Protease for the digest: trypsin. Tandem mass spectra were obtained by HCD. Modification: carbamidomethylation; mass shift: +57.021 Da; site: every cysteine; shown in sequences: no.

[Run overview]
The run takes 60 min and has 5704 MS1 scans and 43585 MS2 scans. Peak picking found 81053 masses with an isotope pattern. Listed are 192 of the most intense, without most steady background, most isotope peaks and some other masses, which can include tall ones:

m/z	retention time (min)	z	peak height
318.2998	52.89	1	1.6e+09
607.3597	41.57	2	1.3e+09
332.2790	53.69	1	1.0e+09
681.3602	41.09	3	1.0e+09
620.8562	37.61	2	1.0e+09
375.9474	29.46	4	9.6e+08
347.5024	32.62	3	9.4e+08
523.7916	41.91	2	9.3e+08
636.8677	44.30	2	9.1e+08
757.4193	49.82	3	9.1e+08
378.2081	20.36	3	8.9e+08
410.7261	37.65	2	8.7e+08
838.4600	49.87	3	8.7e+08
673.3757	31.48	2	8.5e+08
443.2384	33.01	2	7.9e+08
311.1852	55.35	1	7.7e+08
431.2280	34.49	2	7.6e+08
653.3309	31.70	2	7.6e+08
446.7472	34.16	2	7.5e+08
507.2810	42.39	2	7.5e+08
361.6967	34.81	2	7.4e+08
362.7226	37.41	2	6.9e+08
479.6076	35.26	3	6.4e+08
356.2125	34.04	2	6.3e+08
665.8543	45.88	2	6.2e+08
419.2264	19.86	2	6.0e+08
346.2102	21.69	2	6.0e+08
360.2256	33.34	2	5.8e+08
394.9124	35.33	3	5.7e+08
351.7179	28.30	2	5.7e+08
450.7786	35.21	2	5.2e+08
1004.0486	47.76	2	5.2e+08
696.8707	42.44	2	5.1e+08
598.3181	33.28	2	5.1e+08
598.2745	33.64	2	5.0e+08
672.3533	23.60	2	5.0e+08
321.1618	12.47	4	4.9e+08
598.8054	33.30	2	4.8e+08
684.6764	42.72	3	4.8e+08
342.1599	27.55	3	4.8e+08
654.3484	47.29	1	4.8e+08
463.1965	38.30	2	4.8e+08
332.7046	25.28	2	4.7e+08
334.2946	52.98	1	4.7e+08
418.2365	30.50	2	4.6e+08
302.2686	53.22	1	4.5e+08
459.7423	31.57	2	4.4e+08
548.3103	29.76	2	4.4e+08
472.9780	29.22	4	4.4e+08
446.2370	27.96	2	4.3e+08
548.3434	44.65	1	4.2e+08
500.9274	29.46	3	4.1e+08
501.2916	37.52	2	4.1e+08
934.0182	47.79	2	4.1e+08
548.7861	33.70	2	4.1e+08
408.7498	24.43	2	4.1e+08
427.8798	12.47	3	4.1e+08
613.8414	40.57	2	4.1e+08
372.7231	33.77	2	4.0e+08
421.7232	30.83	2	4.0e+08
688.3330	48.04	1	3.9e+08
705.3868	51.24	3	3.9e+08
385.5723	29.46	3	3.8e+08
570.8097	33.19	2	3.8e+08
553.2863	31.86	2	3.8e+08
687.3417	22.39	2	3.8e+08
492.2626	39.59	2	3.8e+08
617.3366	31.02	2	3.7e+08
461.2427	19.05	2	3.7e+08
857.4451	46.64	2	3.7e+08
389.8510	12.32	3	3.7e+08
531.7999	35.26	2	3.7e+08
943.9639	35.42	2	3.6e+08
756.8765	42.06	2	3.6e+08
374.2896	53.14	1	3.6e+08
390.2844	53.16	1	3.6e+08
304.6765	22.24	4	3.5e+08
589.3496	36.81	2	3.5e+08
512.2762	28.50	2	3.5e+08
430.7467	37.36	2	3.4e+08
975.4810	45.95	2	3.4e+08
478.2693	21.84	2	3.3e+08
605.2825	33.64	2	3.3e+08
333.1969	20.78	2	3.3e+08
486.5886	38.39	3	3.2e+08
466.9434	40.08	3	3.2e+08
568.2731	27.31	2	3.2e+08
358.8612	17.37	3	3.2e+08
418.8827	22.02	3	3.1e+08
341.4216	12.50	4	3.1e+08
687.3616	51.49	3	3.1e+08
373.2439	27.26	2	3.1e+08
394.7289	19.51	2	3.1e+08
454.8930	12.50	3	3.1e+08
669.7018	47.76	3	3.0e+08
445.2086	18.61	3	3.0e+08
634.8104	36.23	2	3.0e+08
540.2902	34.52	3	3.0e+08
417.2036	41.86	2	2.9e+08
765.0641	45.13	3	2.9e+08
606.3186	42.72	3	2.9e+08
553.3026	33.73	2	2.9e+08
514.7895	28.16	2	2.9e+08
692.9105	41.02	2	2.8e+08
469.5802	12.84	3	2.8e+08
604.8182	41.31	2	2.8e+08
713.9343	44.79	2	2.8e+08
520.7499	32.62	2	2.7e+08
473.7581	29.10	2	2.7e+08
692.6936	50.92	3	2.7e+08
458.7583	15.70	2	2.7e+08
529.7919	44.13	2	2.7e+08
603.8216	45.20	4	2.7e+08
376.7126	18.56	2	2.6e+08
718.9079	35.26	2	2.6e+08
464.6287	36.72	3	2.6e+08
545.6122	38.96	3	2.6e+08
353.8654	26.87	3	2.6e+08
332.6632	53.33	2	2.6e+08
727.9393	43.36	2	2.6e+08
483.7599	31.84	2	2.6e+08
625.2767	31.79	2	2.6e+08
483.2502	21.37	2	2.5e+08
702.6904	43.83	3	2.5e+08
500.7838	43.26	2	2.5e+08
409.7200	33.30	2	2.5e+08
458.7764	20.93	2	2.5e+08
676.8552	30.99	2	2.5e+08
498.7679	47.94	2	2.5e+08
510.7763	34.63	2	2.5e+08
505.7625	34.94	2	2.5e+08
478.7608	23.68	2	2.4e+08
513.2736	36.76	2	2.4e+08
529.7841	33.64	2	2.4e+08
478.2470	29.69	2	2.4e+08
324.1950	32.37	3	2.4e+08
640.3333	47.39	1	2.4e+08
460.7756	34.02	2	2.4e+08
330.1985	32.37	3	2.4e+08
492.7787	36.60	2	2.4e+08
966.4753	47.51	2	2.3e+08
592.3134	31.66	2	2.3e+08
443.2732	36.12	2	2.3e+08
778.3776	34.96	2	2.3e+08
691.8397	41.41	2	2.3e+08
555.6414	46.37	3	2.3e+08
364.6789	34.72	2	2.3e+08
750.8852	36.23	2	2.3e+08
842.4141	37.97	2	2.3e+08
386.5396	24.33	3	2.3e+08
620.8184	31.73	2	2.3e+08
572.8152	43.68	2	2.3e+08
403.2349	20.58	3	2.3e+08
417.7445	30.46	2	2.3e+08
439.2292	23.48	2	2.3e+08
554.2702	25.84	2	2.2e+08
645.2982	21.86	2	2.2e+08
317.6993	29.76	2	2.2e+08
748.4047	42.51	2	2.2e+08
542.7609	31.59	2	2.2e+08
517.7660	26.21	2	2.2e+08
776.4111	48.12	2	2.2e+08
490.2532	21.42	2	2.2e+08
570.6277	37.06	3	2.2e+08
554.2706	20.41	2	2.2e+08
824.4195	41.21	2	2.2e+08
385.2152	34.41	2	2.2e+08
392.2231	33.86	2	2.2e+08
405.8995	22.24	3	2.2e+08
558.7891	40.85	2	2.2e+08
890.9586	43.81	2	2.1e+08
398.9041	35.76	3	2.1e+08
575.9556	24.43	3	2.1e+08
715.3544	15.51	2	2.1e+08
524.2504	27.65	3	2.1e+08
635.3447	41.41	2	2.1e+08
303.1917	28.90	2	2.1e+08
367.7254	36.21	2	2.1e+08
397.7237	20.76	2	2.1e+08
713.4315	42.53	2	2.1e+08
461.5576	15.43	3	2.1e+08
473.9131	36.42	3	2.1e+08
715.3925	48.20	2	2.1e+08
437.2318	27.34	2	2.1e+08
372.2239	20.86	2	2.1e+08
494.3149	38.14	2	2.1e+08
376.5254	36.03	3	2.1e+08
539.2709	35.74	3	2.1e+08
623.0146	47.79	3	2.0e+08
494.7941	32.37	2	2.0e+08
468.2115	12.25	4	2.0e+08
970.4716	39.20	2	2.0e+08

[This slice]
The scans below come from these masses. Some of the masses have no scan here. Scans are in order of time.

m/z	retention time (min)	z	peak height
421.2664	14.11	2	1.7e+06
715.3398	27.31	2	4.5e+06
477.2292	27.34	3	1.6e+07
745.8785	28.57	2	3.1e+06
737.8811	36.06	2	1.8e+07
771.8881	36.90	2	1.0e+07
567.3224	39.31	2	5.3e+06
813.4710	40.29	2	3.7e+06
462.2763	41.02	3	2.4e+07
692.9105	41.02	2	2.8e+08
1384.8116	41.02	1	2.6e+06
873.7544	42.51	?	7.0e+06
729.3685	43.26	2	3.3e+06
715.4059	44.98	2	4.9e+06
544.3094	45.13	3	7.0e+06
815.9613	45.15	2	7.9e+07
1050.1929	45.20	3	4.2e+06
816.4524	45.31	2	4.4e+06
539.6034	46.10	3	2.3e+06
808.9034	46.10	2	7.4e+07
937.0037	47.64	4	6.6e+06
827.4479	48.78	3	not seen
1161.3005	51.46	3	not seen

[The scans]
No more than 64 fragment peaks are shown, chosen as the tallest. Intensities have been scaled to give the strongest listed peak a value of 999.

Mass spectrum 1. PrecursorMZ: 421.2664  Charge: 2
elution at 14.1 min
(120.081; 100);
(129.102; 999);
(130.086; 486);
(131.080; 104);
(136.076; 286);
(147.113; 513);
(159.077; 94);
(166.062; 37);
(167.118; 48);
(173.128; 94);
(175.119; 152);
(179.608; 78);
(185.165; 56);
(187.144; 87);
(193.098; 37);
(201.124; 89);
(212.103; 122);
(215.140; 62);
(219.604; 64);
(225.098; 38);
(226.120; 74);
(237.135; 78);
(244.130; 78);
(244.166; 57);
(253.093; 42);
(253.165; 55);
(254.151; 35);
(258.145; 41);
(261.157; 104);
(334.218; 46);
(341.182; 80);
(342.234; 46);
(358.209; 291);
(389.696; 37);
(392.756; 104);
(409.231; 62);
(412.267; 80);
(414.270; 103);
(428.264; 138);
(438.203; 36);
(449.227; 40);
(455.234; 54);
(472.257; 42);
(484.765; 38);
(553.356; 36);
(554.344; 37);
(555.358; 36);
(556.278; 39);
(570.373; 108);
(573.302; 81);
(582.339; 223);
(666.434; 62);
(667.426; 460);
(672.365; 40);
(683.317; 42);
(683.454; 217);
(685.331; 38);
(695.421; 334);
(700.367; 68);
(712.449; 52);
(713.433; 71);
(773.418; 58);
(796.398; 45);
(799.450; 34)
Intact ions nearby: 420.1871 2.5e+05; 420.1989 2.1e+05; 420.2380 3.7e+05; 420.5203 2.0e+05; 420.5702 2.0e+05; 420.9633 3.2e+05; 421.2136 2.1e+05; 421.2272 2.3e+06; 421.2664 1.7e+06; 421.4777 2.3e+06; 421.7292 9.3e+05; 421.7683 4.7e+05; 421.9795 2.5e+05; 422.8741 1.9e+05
Call: GTIRPGLK
Confidence: 99%
Other possibilities: none close
Fragment matches:
  129.102 y1-H2O
  147.113 y1
  130.086 y1-NH3
  667.426 a7
  695.421 b7
  582.339 b6
  683.454 y6
  428.264 b4
  570.373 y5
  392.756 y7++
  131.080 a2
  414.270 y4
  159.077 b2
  412.267 precursor-H2O++
  666.434 y6-NH3
  244.166 a3
  342.234 y6++
  554.344 a6
  553.356 y5-NH3
  254.151 b3-H2O

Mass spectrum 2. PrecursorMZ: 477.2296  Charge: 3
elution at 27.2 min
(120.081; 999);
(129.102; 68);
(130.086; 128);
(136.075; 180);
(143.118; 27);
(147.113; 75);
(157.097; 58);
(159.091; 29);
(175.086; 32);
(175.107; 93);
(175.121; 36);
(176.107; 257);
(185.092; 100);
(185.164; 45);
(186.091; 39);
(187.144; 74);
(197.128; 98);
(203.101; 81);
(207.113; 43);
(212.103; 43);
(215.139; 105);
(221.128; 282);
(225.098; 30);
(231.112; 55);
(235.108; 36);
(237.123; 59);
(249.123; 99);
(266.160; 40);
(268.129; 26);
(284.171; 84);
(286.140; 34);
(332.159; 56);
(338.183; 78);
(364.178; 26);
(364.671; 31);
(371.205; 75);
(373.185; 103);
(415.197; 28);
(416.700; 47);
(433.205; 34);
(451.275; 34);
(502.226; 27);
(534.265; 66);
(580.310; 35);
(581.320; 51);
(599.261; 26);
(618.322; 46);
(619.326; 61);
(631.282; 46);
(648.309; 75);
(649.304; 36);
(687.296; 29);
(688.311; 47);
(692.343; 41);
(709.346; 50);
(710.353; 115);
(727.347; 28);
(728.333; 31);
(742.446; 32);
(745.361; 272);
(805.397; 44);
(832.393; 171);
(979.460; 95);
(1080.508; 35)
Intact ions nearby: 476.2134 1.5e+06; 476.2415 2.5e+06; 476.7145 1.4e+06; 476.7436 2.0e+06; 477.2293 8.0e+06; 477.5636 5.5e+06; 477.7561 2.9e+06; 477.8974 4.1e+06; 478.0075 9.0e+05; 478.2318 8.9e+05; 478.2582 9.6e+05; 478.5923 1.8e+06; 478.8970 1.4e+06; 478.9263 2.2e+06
Call: FTTTFSPNYSHK
Confidence: 99%
Other possibilities: none close
Fragment matches:
  120.081 imm(F)
  221.128 a2
  745.361 y6
  136.075 imm(Y)
  832.393 y7
  130.086 y1-NH3
  373.185 y6++
  185.092 internal SP
  249.123 b2
  979.460 y8
  175.107 internal TT-CO
  284.171 y2
  203.101 internal TT
  147.113 y1
  371.205 y3
  648.309 y5
  129.102 y1-H2O
  534.265 y4
  157.097 internal SP-CO
  332.159 b3-H2O
  231.112 b2-H2O
  416.700 y7++
  631.282 y5-NH3
  207.113 internal FS-CO
  212.103 internal PN
  266.160 y2-H2O
  235.108 internal FS
  1080.508 y9
  433.205 b4-H2O
  364.671 y6-NH3++
  728.333 y6-NH3
  225.098 internal SH
  727.347 y6-H2O
  364.178 y6-H2O++

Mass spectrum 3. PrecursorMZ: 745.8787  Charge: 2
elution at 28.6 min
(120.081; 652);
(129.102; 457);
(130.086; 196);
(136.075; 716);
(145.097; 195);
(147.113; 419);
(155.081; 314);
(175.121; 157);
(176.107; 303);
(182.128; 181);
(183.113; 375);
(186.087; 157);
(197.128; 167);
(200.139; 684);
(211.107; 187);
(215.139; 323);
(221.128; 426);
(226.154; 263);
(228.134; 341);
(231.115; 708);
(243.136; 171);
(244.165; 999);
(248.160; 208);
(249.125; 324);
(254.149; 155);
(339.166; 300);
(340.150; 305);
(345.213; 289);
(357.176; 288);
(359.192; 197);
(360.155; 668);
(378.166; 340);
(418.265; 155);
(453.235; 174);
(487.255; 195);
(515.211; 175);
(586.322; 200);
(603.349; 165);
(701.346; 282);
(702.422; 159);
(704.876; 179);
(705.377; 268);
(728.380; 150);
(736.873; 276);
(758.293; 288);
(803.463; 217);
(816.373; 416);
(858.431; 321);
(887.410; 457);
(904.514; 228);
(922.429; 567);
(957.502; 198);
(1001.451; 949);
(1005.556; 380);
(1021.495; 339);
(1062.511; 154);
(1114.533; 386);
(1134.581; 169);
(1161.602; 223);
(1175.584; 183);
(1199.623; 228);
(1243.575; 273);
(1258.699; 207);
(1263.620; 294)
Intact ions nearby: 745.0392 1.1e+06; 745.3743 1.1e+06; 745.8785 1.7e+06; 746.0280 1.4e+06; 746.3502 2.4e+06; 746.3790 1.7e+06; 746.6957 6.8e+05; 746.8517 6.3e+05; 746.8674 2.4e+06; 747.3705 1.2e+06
Call: QVELVNNM[Oxidation]EGLTK
Confidence: 99%
Other possibilities: none close
Fragment matches:
  200.139 a2
  922.429 y8
  129.102 y1-H2O
  147.113 y1
  228.134 b2
  1021.495 y9
  858.431 y8-CH4SO
  340.150 b3-NH3
  339.166 b3-H2O
  1263.620 y11
  357.176 b3
  736.873 precursor-H2O++
  1199.623 y11-CH4SO
  248.160 y2
  957.502 y9-CH4SO
  130.086 y1-NH3
  211.107 b2-NH3
  453.235 b4-NH3
  1134.581 y10
  418.265 y4

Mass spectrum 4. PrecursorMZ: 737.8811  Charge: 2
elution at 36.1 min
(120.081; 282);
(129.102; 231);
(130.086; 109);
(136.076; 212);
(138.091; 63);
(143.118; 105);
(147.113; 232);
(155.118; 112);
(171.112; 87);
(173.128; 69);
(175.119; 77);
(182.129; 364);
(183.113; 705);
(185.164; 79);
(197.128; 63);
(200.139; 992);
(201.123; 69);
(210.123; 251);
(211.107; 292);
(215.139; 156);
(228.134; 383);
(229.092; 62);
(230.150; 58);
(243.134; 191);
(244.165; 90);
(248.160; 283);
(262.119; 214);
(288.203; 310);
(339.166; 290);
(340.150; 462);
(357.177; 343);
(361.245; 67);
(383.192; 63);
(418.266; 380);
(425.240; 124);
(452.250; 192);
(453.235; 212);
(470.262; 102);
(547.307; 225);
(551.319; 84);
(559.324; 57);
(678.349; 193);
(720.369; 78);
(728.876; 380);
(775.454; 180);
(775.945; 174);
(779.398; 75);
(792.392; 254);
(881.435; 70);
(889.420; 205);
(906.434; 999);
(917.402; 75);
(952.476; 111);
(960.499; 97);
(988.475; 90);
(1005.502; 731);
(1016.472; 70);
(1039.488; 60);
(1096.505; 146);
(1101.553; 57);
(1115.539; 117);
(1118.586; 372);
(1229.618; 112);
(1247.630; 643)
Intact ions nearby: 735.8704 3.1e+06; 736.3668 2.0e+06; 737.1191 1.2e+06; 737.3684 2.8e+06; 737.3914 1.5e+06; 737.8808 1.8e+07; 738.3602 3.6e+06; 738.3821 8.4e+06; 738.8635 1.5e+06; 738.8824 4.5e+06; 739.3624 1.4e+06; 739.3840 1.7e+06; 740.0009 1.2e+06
Against scan 3, the neutral mass is about 16.00 Da lighter. The peaks in common include that scan's b2, b3, y1, y2 and y4. Moved by the same mass: that scan's y8 to 906.434, y9 to 1005.502, y10 to 1118.586, y11 to 1247.630.
Call: QVELVNNMEGLTK
Confidence: 99%
Other possibilities: none close
Fragment matches:
  906.434 y8
  200.139 a2
  1005.502 y9
  1247.630 y11
  340.150 b3-NH3
  228.134 b2
  418.266 y4
  728.876 precursor-H2O++
  1118.586 y10
  357.177 b3
  211.107 b2-NH3
  339.166 b3-H2O
  248.160 y2
  792.392 y7
  210.123 b2-H2O
  147.113 y1
  129.102 y1-H2O
  547.307 y5
  453.235 b4-NH3
  678.349 y6
  452.250 b4-H2O
  243.134 internal EL
  215.139 internal LT
  1096.505 b10-H2O
  1229.618 y11-H2O
  130.086 y1-NH3
  143.118 internal GL-CO
  470.262 b4
  988.475 y9-NH3
  171.112 internal GL
  551.319 b5-H2O
  779.398 b7-H2O
  361.245 y3
  197.128 internal LT-H2O
  229.092 internal NN
  1039.488 b9-H2O
  230.150 y2-H2O
  1101.553 y10-NH3

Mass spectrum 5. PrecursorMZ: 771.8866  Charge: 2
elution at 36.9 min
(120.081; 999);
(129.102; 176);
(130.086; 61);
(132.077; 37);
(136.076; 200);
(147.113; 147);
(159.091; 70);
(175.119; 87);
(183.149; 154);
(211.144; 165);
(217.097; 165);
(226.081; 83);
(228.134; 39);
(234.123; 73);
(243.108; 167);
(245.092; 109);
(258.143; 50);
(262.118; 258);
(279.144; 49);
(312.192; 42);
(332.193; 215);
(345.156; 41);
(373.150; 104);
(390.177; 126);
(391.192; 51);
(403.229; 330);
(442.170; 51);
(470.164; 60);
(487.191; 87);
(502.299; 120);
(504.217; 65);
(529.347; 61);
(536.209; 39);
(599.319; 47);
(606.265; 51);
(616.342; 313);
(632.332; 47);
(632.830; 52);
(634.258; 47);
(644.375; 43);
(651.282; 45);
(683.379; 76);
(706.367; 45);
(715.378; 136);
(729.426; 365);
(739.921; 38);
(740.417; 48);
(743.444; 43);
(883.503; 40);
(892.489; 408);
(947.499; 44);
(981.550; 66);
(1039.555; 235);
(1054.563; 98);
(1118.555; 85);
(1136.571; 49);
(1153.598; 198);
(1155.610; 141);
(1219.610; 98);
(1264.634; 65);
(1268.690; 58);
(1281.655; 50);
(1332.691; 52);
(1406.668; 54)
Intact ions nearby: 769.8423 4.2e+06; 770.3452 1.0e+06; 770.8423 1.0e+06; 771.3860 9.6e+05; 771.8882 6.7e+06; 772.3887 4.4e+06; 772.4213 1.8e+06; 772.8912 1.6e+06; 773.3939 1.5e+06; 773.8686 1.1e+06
Call: FNQNFYLNVAGQK
Confidence: 99%
Other possibilities: none close
Fragment matches:
  120.081 imm(F)
  892.489 y8
  729.426 y7
  403.229 y4
  616.342 y6
  262.118 b2
  1039.555 y9
  332.193 y3
  136.076 imm(Y)
  1153.598 y10
  129.102 y1-H2O
  243.108 internal NQ
  147.113 y1
  390.177 b3
  502.299 y5
  245.092 b2-NH3
  373.150 b3-NH3
  487.191 b4-NH3
  234.123 a2
  1264.634 y11-NH3
  504.217 b4
  130.086 y1-NH3
  1281.655 y11
  258.143 y2-NH3
  1136.571 y10-NH3
  599.319 y6-NH3
  634.258 b5-NH3
  651.282 b5
  228.134 internal LN

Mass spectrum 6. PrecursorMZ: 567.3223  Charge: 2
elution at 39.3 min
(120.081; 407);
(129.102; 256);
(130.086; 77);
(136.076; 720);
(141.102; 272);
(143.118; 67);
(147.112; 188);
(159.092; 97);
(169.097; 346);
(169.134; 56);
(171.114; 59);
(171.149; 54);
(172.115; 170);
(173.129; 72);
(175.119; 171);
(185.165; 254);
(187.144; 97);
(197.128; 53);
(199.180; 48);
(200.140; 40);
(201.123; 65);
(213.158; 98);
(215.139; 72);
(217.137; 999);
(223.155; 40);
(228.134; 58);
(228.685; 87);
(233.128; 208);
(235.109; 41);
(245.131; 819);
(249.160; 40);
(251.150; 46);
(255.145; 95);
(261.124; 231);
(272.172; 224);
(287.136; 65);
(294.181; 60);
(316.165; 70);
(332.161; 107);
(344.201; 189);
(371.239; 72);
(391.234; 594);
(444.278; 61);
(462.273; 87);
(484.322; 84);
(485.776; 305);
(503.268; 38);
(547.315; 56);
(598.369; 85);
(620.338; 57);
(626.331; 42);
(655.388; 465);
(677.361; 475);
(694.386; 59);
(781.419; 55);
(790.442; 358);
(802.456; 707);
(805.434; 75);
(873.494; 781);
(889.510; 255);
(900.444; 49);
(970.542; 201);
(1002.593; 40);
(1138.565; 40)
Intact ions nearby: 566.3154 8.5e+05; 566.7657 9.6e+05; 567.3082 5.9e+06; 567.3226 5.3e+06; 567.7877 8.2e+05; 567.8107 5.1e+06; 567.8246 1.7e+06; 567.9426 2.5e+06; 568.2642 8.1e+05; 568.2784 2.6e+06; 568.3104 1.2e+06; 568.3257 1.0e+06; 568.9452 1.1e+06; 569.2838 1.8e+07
Call: MLVIGSAAPFK
Confidence: 99%
Other possibilities: none close
Fragment matches:
  217.137 a2
  245.131 b2
  391.234 y3
  677.361 y7
  120.081 imm(F)
  790.442 y8
  129.102 y1-H2O
  889.510 y9
  344.201 b3
  147.112 y1
  462.273 y4
  130.086 y1-NH3
  316.165 internal APF
  287.136 internal GSAA
  294.181 y2
  620.338 y6
  1002.593 y10

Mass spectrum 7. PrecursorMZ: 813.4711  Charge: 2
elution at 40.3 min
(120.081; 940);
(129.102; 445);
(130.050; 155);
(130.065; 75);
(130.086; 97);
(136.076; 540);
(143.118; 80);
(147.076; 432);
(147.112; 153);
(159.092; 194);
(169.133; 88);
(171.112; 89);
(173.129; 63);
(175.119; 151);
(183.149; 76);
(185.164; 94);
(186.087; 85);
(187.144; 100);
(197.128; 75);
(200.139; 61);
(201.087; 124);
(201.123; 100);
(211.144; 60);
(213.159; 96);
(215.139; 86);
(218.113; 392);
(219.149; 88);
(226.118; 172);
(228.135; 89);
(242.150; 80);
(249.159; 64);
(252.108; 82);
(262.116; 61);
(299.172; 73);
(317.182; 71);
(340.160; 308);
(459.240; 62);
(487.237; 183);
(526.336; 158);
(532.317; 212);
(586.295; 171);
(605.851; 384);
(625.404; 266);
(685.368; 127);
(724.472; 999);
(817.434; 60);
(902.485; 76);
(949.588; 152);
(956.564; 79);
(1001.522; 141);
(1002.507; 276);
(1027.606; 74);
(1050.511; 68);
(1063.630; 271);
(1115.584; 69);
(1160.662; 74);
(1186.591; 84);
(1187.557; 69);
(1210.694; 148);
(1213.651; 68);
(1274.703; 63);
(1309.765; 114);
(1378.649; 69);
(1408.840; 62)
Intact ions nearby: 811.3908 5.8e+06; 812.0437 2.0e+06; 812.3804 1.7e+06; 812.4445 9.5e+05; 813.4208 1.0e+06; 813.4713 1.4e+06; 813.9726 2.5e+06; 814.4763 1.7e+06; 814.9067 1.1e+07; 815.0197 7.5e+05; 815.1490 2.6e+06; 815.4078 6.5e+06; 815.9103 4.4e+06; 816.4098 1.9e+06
Call: KGQLVVVPQNFVVAQ
Confidence: 99%
Other possibilities: none close
Fragment matches:
  724.472 b7
  120.081 imm(F)
  147.076 y1
  218.113 y2
  605.851 b11++
  340.160 internal PQN
  1063.630 b10
  625.404 b6
  532.317 b10++
  226.118 internal PQ
  586.295 internal PQNFV
  526.336 b5
  130.050 y1-NH3
  949.588 b9
  1210.694 b11
  685.368 internal PQNFVV
  201.087 y2-NH3
  1309.765 b12
  213.159 internal LV
  185.164 internal LV-CO
  171.112 internal VA
  169.133 internal VP-CO
  186.087 internal GQ
  242.150 internal QL
  143.118 internal VA-CO
  197.128 internal VP
  299.172 y3-H2O
  317.182 y3
  1408.840 b13

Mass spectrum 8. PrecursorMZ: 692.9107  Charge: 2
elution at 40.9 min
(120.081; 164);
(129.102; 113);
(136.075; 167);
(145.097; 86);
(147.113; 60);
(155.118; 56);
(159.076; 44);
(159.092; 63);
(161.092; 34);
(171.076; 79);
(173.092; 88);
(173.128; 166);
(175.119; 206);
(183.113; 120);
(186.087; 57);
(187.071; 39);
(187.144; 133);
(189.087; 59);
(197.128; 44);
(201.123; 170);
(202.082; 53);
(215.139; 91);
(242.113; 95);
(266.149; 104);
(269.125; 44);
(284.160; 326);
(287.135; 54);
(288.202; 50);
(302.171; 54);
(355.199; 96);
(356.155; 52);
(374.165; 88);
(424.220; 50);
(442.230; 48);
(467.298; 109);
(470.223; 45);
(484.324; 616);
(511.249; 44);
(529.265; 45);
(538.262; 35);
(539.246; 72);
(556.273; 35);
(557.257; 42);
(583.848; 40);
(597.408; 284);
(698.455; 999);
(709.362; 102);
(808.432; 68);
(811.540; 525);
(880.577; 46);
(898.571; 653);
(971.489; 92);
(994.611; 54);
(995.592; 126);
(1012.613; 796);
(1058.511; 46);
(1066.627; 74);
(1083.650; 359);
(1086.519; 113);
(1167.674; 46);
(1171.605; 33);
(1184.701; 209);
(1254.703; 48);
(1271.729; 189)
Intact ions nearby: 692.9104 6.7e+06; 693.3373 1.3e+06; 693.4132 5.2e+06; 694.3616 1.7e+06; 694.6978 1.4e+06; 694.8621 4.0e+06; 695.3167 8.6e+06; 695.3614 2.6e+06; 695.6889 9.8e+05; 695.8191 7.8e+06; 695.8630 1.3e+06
Call: ISTANSLTLPVLR
Confidence: 99%
Other possibilities: none close
Fragment matches:
  698.455 y6
  1012.613 y9
  898.571 y8
  484.324 y4
  811.540 y7
  1083.650 y10
  284.160 b3-H2O
  597.408 y5
  1184.701 y11
  175.119 y1
  1271.729 y12
  201.123 b2
  173.128 a2
  187.144 internal LT-CO
  995.592 y9-NH3
  183.113 b2-H2O
  467.298 y4-NH3
  355.199 b4-H2O
  215.139 internal LT
  173.092 internal TA
  374.165 internal STAN
  145.097 internal TA-CO
  171.076 internal ST-H2O
  1066.627 y10-NH3
  189.087 internal ST
  186.087 internal AN
  302.171 b3
  287.135 internal TAN
  994.611 y9-H2O
  202.082 internal NS
  288.202 y2
  1254.703 y12-NH3
  1167.674 y11-NH3
  470.223 b5-NH3
  197.128 internal PV
  269.125 internal TAN-H2O
  557.257 b6-NH3
  583.848 y11-H2O++
  556.273 b6-H2O
  161.092 internal ST-CO

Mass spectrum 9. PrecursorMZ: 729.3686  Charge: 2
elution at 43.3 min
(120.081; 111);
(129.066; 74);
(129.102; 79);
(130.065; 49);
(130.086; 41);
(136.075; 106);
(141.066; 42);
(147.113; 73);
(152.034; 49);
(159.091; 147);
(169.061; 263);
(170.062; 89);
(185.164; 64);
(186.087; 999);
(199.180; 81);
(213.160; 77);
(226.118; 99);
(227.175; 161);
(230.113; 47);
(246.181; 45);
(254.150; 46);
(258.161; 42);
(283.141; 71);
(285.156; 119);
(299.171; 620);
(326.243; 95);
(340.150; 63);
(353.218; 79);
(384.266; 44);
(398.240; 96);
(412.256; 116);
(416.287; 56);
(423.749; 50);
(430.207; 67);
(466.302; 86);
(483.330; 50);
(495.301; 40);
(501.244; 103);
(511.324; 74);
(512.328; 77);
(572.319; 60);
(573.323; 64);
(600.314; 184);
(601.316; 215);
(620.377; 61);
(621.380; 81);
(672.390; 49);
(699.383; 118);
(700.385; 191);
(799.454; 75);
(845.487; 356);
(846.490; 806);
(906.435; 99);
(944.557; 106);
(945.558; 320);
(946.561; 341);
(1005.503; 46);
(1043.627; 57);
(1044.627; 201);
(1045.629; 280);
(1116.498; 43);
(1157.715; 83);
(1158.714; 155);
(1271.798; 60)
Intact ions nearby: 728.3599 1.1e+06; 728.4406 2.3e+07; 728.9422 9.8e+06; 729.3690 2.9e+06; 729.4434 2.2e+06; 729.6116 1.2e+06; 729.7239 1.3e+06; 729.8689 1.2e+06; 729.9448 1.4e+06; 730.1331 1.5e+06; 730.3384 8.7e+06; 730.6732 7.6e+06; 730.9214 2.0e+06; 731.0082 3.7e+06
Compared with scan 4, the neutral mass is about 17.02 Da lighter. The peaks in common include that scan's y1, y8 and y9. Shifted by that mass: scan 4's b3 to 340.150.
Call: [Gln->pyro-Glu]-QVELVNNMEGLTK
Confidence: 90%
Other possibilities: none close
Fragment matches:
  906.435 y8
  129.102 y1-H2O
  147.113 y1
  340.150 b3
  1005.503 y9
  130.086 y1-NH3

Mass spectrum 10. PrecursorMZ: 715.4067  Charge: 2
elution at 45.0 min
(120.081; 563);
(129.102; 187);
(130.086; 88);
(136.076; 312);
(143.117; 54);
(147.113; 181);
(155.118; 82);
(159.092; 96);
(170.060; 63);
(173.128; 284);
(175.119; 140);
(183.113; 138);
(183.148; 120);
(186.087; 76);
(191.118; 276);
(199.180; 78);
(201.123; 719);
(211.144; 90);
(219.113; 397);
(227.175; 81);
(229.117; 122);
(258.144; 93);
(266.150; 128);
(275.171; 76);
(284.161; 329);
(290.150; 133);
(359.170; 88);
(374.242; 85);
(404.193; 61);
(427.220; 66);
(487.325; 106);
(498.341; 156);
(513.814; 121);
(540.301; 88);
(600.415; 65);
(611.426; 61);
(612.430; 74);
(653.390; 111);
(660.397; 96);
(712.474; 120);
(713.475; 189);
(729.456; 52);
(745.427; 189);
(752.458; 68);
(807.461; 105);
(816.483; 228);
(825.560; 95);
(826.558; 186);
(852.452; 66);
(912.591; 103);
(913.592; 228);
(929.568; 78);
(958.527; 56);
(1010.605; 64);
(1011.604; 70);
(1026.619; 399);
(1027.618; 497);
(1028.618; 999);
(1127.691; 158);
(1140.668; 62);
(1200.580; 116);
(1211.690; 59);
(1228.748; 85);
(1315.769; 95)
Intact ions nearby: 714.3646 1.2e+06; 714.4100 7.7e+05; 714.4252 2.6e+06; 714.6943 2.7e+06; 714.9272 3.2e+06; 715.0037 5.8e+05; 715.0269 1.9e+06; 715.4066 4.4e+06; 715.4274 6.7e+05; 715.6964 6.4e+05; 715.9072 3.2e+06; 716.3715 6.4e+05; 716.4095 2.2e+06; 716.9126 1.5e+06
Call: FAANPLSEILVQK
Confidence: 99%
Other possibilities: none close
Fragment matches:
  120.081 imm(F)
  1027.618 y9 isotope
  1026.619 y9
  219.113 b2
  191.118 a2
  816.483 y7
  129.102 y1-H2O
  147.113 y1
  290.150 b3
  513.814 y9++
  653.390 internal PLSEIL
  487.325 y4
  258.144 y2-NH3
  540.301 internal PLSEI
  130.086 y1-NH3
  374.242 y3
  929.568 y8
  275.171 y2
  427.220 internal PLSE
  600.415 y5
  1140.668 y10
  404.193 b4
  1211.690 y11
  729.456 y6

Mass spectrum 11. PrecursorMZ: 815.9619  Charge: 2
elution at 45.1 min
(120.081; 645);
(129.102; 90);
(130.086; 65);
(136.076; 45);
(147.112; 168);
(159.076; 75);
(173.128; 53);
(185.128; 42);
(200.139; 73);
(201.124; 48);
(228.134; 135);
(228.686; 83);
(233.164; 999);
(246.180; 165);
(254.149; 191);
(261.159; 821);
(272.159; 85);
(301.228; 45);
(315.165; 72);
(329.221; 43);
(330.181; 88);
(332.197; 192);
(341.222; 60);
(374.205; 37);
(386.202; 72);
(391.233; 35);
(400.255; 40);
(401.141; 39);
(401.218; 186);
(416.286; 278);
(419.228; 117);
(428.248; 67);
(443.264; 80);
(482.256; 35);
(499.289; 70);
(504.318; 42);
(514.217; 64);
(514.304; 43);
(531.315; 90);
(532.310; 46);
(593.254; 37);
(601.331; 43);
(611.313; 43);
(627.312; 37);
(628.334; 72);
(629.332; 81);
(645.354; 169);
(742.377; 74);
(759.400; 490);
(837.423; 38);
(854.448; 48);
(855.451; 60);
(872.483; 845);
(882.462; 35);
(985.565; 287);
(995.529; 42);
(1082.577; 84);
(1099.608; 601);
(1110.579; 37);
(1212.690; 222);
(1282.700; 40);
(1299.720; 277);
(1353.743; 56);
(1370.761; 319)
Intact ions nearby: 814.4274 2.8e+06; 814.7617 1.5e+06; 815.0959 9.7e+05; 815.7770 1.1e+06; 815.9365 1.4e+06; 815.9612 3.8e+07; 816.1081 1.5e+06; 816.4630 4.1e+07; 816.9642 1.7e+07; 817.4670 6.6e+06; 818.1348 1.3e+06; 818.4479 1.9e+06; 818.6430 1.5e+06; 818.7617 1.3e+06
Call: FLASLNILNNDGIVK
Confidence: 99%
Other possibilities: none close
Fragment matches:
  233.164 a2
  872.483 y8
  261.159 b2
  120.081 imm(F)
  1099.608 y10
  759.400 y7
  1370.761 y13
  985.565 y9
  416.286 y4
  1299.720 y12
  1212.690 y11
  332.197 b3
  254.149 internal LAS-H2O
  401.218 b4-H2O
  645.354 y6
  147.112 y1
  246.180 y2
  228.134 internal LN
  419.228 b4
  129.102 y1-H2O
  531.315 y5
  272.159 internal LAS
  1082.577 y10-NH3
  629.332 b6-NH3
  159.076 internal AS
  742.377 y7-NH3
  200.139 internal LN-CO
  386.202 internal ASLN
  315.165 internal SLN
  428.248 internal SLNI
  130.086 y1-NH3
  855.451 y8-NH3
  1353.743 y13-NH3
  173.128 internal SL-CO
  201.124 internal SL
  532.310 b5
  514.304 b5-H2O
  504.318 a5
  185.128 internal LA
  1282.700 y12-NH3
  401.141 internal NNDG
  391.233 a4

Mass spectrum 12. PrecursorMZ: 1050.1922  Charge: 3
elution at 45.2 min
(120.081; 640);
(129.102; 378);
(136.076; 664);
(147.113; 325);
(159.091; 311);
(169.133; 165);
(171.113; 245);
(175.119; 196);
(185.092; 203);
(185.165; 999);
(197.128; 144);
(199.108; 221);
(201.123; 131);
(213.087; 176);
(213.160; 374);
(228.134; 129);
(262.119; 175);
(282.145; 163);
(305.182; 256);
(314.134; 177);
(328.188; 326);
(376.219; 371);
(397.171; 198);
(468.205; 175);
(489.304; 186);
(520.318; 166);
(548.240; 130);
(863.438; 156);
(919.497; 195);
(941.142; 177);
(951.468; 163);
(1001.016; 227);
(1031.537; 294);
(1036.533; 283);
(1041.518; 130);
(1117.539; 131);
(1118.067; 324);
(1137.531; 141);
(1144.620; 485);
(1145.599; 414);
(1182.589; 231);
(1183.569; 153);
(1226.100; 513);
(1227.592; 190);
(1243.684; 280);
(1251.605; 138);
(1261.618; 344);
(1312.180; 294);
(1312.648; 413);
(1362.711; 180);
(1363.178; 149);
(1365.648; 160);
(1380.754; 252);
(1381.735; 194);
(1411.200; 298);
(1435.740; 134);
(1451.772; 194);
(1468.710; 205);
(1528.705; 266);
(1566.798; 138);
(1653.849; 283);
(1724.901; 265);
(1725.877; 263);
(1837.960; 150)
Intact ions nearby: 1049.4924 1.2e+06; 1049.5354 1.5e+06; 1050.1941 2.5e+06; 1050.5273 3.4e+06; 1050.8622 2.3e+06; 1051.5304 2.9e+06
Call: IVDPTTASEYAYLASDAHVLNAEEVIAGTK
Confidence: 99%
Other possibilities: none close
Fragment matches:
  185.165 a2
  136.076 imm(Y)
  1226.100 y23++
  1144.620 y11
  129.102 y1-H2O
  213.160 b2
  376.219 y4
  1261.618 y24++
  328.188 b3
  147.113 y1
  1118.067 y21++
  1411.200 y27++
  1031.537 y10
  1653.849 y16
  1036.533 y20++
  1243.684 y12
  1724.901 y17
  305.182 y3
  1380.754 y13
  171.113 internal PT-CO
  1182.589 y22++
  1001.016 y19++
  199.108 internal PT
  1468.710 y28++
  185.092 internal DP-CO
  919.497 y18++
  1451.772 y14
  489.304 y5
  314.134 internal DPT
  213.087 internal DP
  1837.960 y18
  1566.798 y15
  228.134 internal LN

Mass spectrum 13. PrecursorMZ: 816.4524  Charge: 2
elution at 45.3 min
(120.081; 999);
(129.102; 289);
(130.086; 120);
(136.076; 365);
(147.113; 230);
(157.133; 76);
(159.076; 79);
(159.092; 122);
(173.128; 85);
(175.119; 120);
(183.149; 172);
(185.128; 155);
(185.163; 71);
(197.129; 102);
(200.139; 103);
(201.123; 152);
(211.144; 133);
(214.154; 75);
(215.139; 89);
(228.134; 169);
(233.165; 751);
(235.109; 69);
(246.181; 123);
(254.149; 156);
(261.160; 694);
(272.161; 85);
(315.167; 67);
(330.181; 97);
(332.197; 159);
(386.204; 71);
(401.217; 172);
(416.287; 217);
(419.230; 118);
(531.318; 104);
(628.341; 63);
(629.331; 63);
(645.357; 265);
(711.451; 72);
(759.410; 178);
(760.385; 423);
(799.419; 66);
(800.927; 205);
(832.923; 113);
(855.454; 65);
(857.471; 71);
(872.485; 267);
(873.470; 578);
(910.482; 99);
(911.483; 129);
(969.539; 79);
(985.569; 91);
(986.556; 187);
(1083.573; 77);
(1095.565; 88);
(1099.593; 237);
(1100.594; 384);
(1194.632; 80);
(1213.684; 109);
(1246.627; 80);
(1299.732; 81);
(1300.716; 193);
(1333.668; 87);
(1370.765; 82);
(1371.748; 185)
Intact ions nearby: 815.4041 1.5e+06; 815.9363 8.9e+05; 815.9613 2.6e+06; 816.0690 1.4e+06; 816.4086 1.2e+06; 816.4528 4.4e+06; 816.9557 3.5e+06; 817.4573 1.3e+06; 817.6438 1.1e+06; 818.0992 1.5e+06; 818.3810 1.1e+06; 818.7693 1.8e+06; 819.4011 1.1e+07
Against scan 11, this peptide measures about 0.98 Da heavier. Recurring here: scan 11's b2, b3, b4, y1, y2, y4, y5 and y6. Shifted by that mass: that scan's y7 to 760.385, y8 to 873.470, y9 to 986.556, y10 to 1100.594, y11 to 1213.684.
Call: FLASLNILN[Deamidated]NDGIVK
Confidence: 95%
Other possibilities: none close
Fragment matches:
  120.081 imm(F)
  233.165 a2
  261.160 b2
  873.470 y8
  760.385 y7
  1100.594 y10
  129.102 y1-H2O
  645.357 y6
  147.113 y1
  416.287 y4
  1300.716 y12
  986.556 y9
  1371.748 y13
  401.217 b4-H2O
  228.134 internal LN
  332.197 b3
  254.149 internal LAS-H2O
  185.128 internal LA
  201.123 internal SL
  246.181 y2
  130.086 y1-NH3
  419.230 b4
  1213.684 y11
  531.318 y5
  200.139 internal LN-CO
  173.128 internal SL-CO
  272.161 internal LAS
  159.076 internal AS
  969.539 b9-H2O
  157.133 internal LA-CO
  386.204 internal ASLN
  315.167 internal SLN
  855.454 y8-H2O
  628.341 b6-H2O
  629.331 b6-NH3

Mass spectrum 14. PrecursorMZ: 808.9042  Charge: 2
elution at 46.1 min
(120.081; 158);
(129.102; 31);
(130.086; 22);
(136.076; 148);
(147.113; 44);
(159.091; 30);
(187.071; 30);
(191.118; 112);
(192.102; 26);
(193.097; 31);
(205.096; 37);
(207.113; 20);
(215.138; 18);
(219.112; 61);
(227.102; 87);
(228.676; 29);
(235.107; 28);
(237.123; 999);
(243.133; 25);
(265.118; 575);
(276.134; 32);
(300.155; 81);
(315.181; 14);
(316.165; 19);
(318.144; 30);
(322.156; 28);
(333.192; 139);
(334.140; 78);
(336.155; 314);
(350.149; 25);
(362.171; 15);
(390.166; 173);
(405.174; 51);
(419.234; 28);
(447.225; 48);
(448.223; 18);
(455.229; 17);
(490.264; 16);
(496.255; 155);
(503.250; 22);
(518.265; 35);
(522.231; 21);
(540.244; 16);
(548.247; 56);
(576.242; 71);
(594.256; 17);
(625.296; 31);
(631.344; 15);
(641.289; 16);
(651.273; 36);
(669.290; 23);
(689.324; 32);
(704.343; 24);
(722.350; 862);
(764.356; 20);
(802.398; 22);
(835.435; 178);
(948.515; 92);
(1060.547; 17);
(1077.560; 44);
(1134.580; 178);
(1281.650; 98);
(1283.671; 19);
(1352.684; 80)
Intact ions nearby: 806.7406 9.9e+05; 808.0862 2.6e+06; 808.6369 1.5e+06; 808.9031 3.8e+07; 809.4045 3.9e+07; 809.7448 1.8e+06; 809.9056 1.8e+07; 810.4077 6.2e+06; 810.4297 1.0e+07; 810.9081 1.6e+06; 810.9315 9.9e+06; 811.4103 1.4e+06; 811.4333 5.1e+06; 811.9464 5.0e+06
Call: TYAFGEIIPEYWK
Confidence: 99%
Other possibilities: none close
Fragment matches:
  237.123 a2
  722.350 y5
  265.118 b2
  336.155 b3
  1134.580 y9
  835.435 y6
  390.166 internal PEY
  120.081 imm(F)
  496.255 y3
  136.076 imm(Y)
  333.192 y2
  191.118 internal AF-CO
  1281.650 y10
  948.515 y7
  227.102 internal PE
  300.155 internal GEI
  1352.684 y11
  334.140 internal FGE
  576.242 internal PEYW
  219.112 internal AF
  405.174 internal AFGE
  447.225 internal FGEI
  1077.560 y8
  147.113 y1
  205.096 internal FG
  651.273 b6-H2O
  276.134 internal AFG
  625.296 y4
  129.102 y1-H2O
  187.071 internal GE
  159.091 imm(W)
  318.144 b3-H2O
  322.156 internal YW-CO
  235.107 internal YA
  243.133 internal EI
  350.149 internal YW
  704.343 y5-H2O
  669.290 b6
  130.086 y1-NH3
  503.250 internal IPEY
  522.231 b5-H2O
  207.113 internal YA-CO
  764.356 b7-H2O
  316.165 y2-NH3
  215.138 internal EI-CO
  641.289 a6
  540.244 b5
  315.181 y2-H2O

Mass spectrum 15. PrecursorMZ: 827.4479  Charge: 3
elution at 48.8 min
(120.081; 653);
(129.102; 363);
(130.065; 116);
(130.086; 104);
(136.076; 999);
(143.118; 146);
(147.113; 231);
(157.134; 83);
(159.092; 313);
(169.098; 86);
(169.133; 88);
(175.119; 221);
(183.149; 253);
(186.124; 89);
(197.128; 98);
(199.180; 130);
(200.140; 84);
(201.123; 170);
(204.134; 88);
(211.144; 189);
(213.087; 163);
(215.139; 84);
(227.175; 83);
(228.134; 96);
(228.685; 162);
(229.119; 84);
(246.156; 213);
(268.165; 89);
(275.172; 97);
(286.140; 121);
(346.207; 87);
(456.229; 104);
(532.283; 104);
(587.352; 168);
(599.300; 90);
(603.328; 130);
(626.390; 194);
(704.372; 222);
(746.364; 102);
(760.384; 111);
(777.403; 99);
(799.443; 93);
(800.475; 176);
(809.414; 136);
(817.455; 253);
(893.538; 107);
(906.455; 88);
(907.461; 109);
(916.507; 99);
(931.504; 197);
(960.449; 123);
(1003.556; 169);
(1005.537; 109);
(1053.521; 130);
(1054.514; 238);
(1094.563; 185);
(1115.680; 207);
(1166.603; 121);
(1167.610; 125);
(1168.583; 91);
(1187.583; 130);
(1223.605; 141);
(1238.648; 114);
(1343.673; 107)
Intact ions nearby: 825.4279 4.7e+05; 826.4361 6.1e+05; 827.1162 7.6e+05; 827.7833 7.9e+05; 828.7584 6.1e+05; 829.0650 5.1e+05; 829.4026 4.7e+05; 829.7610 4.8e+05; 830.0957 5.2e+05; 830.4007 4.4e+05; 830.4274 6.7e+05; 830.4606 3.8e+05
Call: KVDVAIPLGLSYEYMNVILDAR at M+1
Confidence: 90%
Other possibilities: none close
Fragment matches:
  136.076 imm(Y)
  175.119 y1
  246.156 y2
  931.504 y8
  626.390 b6
  211.144 b2-NH3
  1094.563 y9
  800.475 y7
  1003.556 b18++
  587.352 y5
  1223.605 y10
  1167.610 y21-NH3++
  286.140 internal DVA
  893.538 b9
  268.165 internal PLG
  229.119 y4-NH3++

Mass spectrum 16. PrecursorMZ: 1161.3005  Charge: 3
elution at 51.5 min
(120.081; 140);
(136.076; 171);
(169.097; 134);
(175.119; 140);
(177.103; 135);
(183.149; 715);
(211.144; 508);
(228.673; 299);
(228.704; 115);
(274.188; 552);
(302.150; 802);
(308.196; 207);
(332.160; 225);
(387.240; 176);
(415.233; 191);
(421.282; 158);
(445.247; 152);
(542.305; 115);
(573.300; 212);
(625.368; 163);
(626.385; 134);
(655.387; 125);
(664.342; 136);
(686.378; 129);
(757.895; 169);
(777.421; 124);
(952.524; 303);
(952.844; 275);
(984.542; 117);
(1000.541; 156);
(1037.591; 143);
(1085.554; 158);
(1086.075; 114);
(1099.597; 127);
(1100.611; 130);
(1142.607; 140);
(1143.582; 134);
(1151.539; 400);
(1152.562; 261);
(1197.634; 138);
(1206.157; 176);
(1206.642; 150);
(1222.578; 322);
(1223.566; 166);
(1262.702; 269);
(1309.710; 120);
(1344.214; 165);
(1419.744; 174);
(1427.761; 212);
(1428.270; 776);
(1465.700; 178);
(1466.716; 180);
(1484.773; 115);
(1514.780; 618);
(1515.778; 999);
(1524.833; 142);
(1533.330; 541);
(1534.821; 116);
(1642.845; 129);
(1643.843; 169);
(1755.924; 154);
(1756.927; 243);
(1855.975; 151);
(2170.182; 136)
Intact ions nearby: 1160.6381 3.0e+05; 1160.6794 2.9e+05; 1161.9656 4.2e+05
Call: GFPLPLPAYIQLSN[Deamidated]LVLQPHQDFLLFGADVR at M+2
Confidence: 85%
Other possibilities: none close
Fragment matches:
  1515.778 y13 isotope
  302.150 b3
  1428.270 y25++
  183.149 internal PL-CO
  1514.780 y13
  274.188 y2
  1533.330 y27++
  211.144 internal PL
  1262.702 y22++
  1756.927 y15 isotope
  332.160 internal PAY
  573.300 internal PAYIQ
  308.196 internal PLP
  415.233 b4
  1206.157 y21++
  387.240 a4
  1419.744 y25-NH3++
  136.076 imm(Y)
  757.895 y13++
  1643.843 y14 isotope
  1344.214 y23++
  625.368 b6
  1085.554 y19++
  421.282 internal PLPL
  1755.924 y15
  445.247 internal LPAY
  1037.591 y9
  1524.833 y27-NH3++
  120.081 imm(F)
  175.119 y1
  1197.634 y21-NH3++
  664.342 y6
  177.103 a2
  169.097 internal PA
  1100.611 b20++
  1642.845 y14
  777.421 y7
  984.542 y17++
  1484.773 y26++

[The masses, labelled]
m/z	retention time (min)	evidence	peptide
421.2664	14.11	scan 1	GTIRPGLK
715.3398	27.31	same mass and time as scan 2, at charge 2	FTTTFSPNYSHK
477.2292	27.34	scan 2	FTTTFSPNYSHK
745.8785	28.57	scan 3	QVELVNNM[Oxidation]EGLTK
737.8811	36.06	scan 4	QVELVNNMEGLTK
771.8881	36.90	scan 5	FNQNFYLNVAGQK
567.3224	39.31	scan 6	MLVIGSAAPFK
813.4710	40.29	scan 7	KGQLVVVPQNFVVAQ
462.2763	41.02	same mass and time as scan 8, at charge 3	ISTANSLTLPVLR
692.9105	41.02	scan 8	ISTANSLTLPVLR
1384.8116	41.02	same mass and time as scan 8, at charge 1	ISTANSLTLPVLR
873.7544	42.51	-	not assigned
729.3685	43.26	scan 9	[Gln->pyro-Glu]-QVELVNNMEGLTK
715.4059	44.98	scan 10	FAANPLSEILVQK
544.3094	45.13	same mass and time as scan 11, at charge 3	FLASLNILNNDGIVK
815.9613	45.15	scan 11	FLASLNILNNDGIVK
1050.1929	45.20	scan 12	IVDPTTASEYAYLASDAHVLNAEEVIAGTK
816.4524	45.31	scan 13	FLASLNILN[Deamidated]NDGIVK
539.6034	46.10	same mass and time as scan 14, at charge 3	TYAFGEIIPEYWK
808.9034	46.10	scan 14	TYAFGEIIPEYWK
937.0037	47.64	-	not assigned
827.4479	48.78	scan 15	KVDVAIPLGLSYEYMNVILDAR at M+1
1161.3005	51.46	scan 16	GFPLPLPAYIQLSN[Deamidated]LVLQPHQDFLLFGADVR at M+2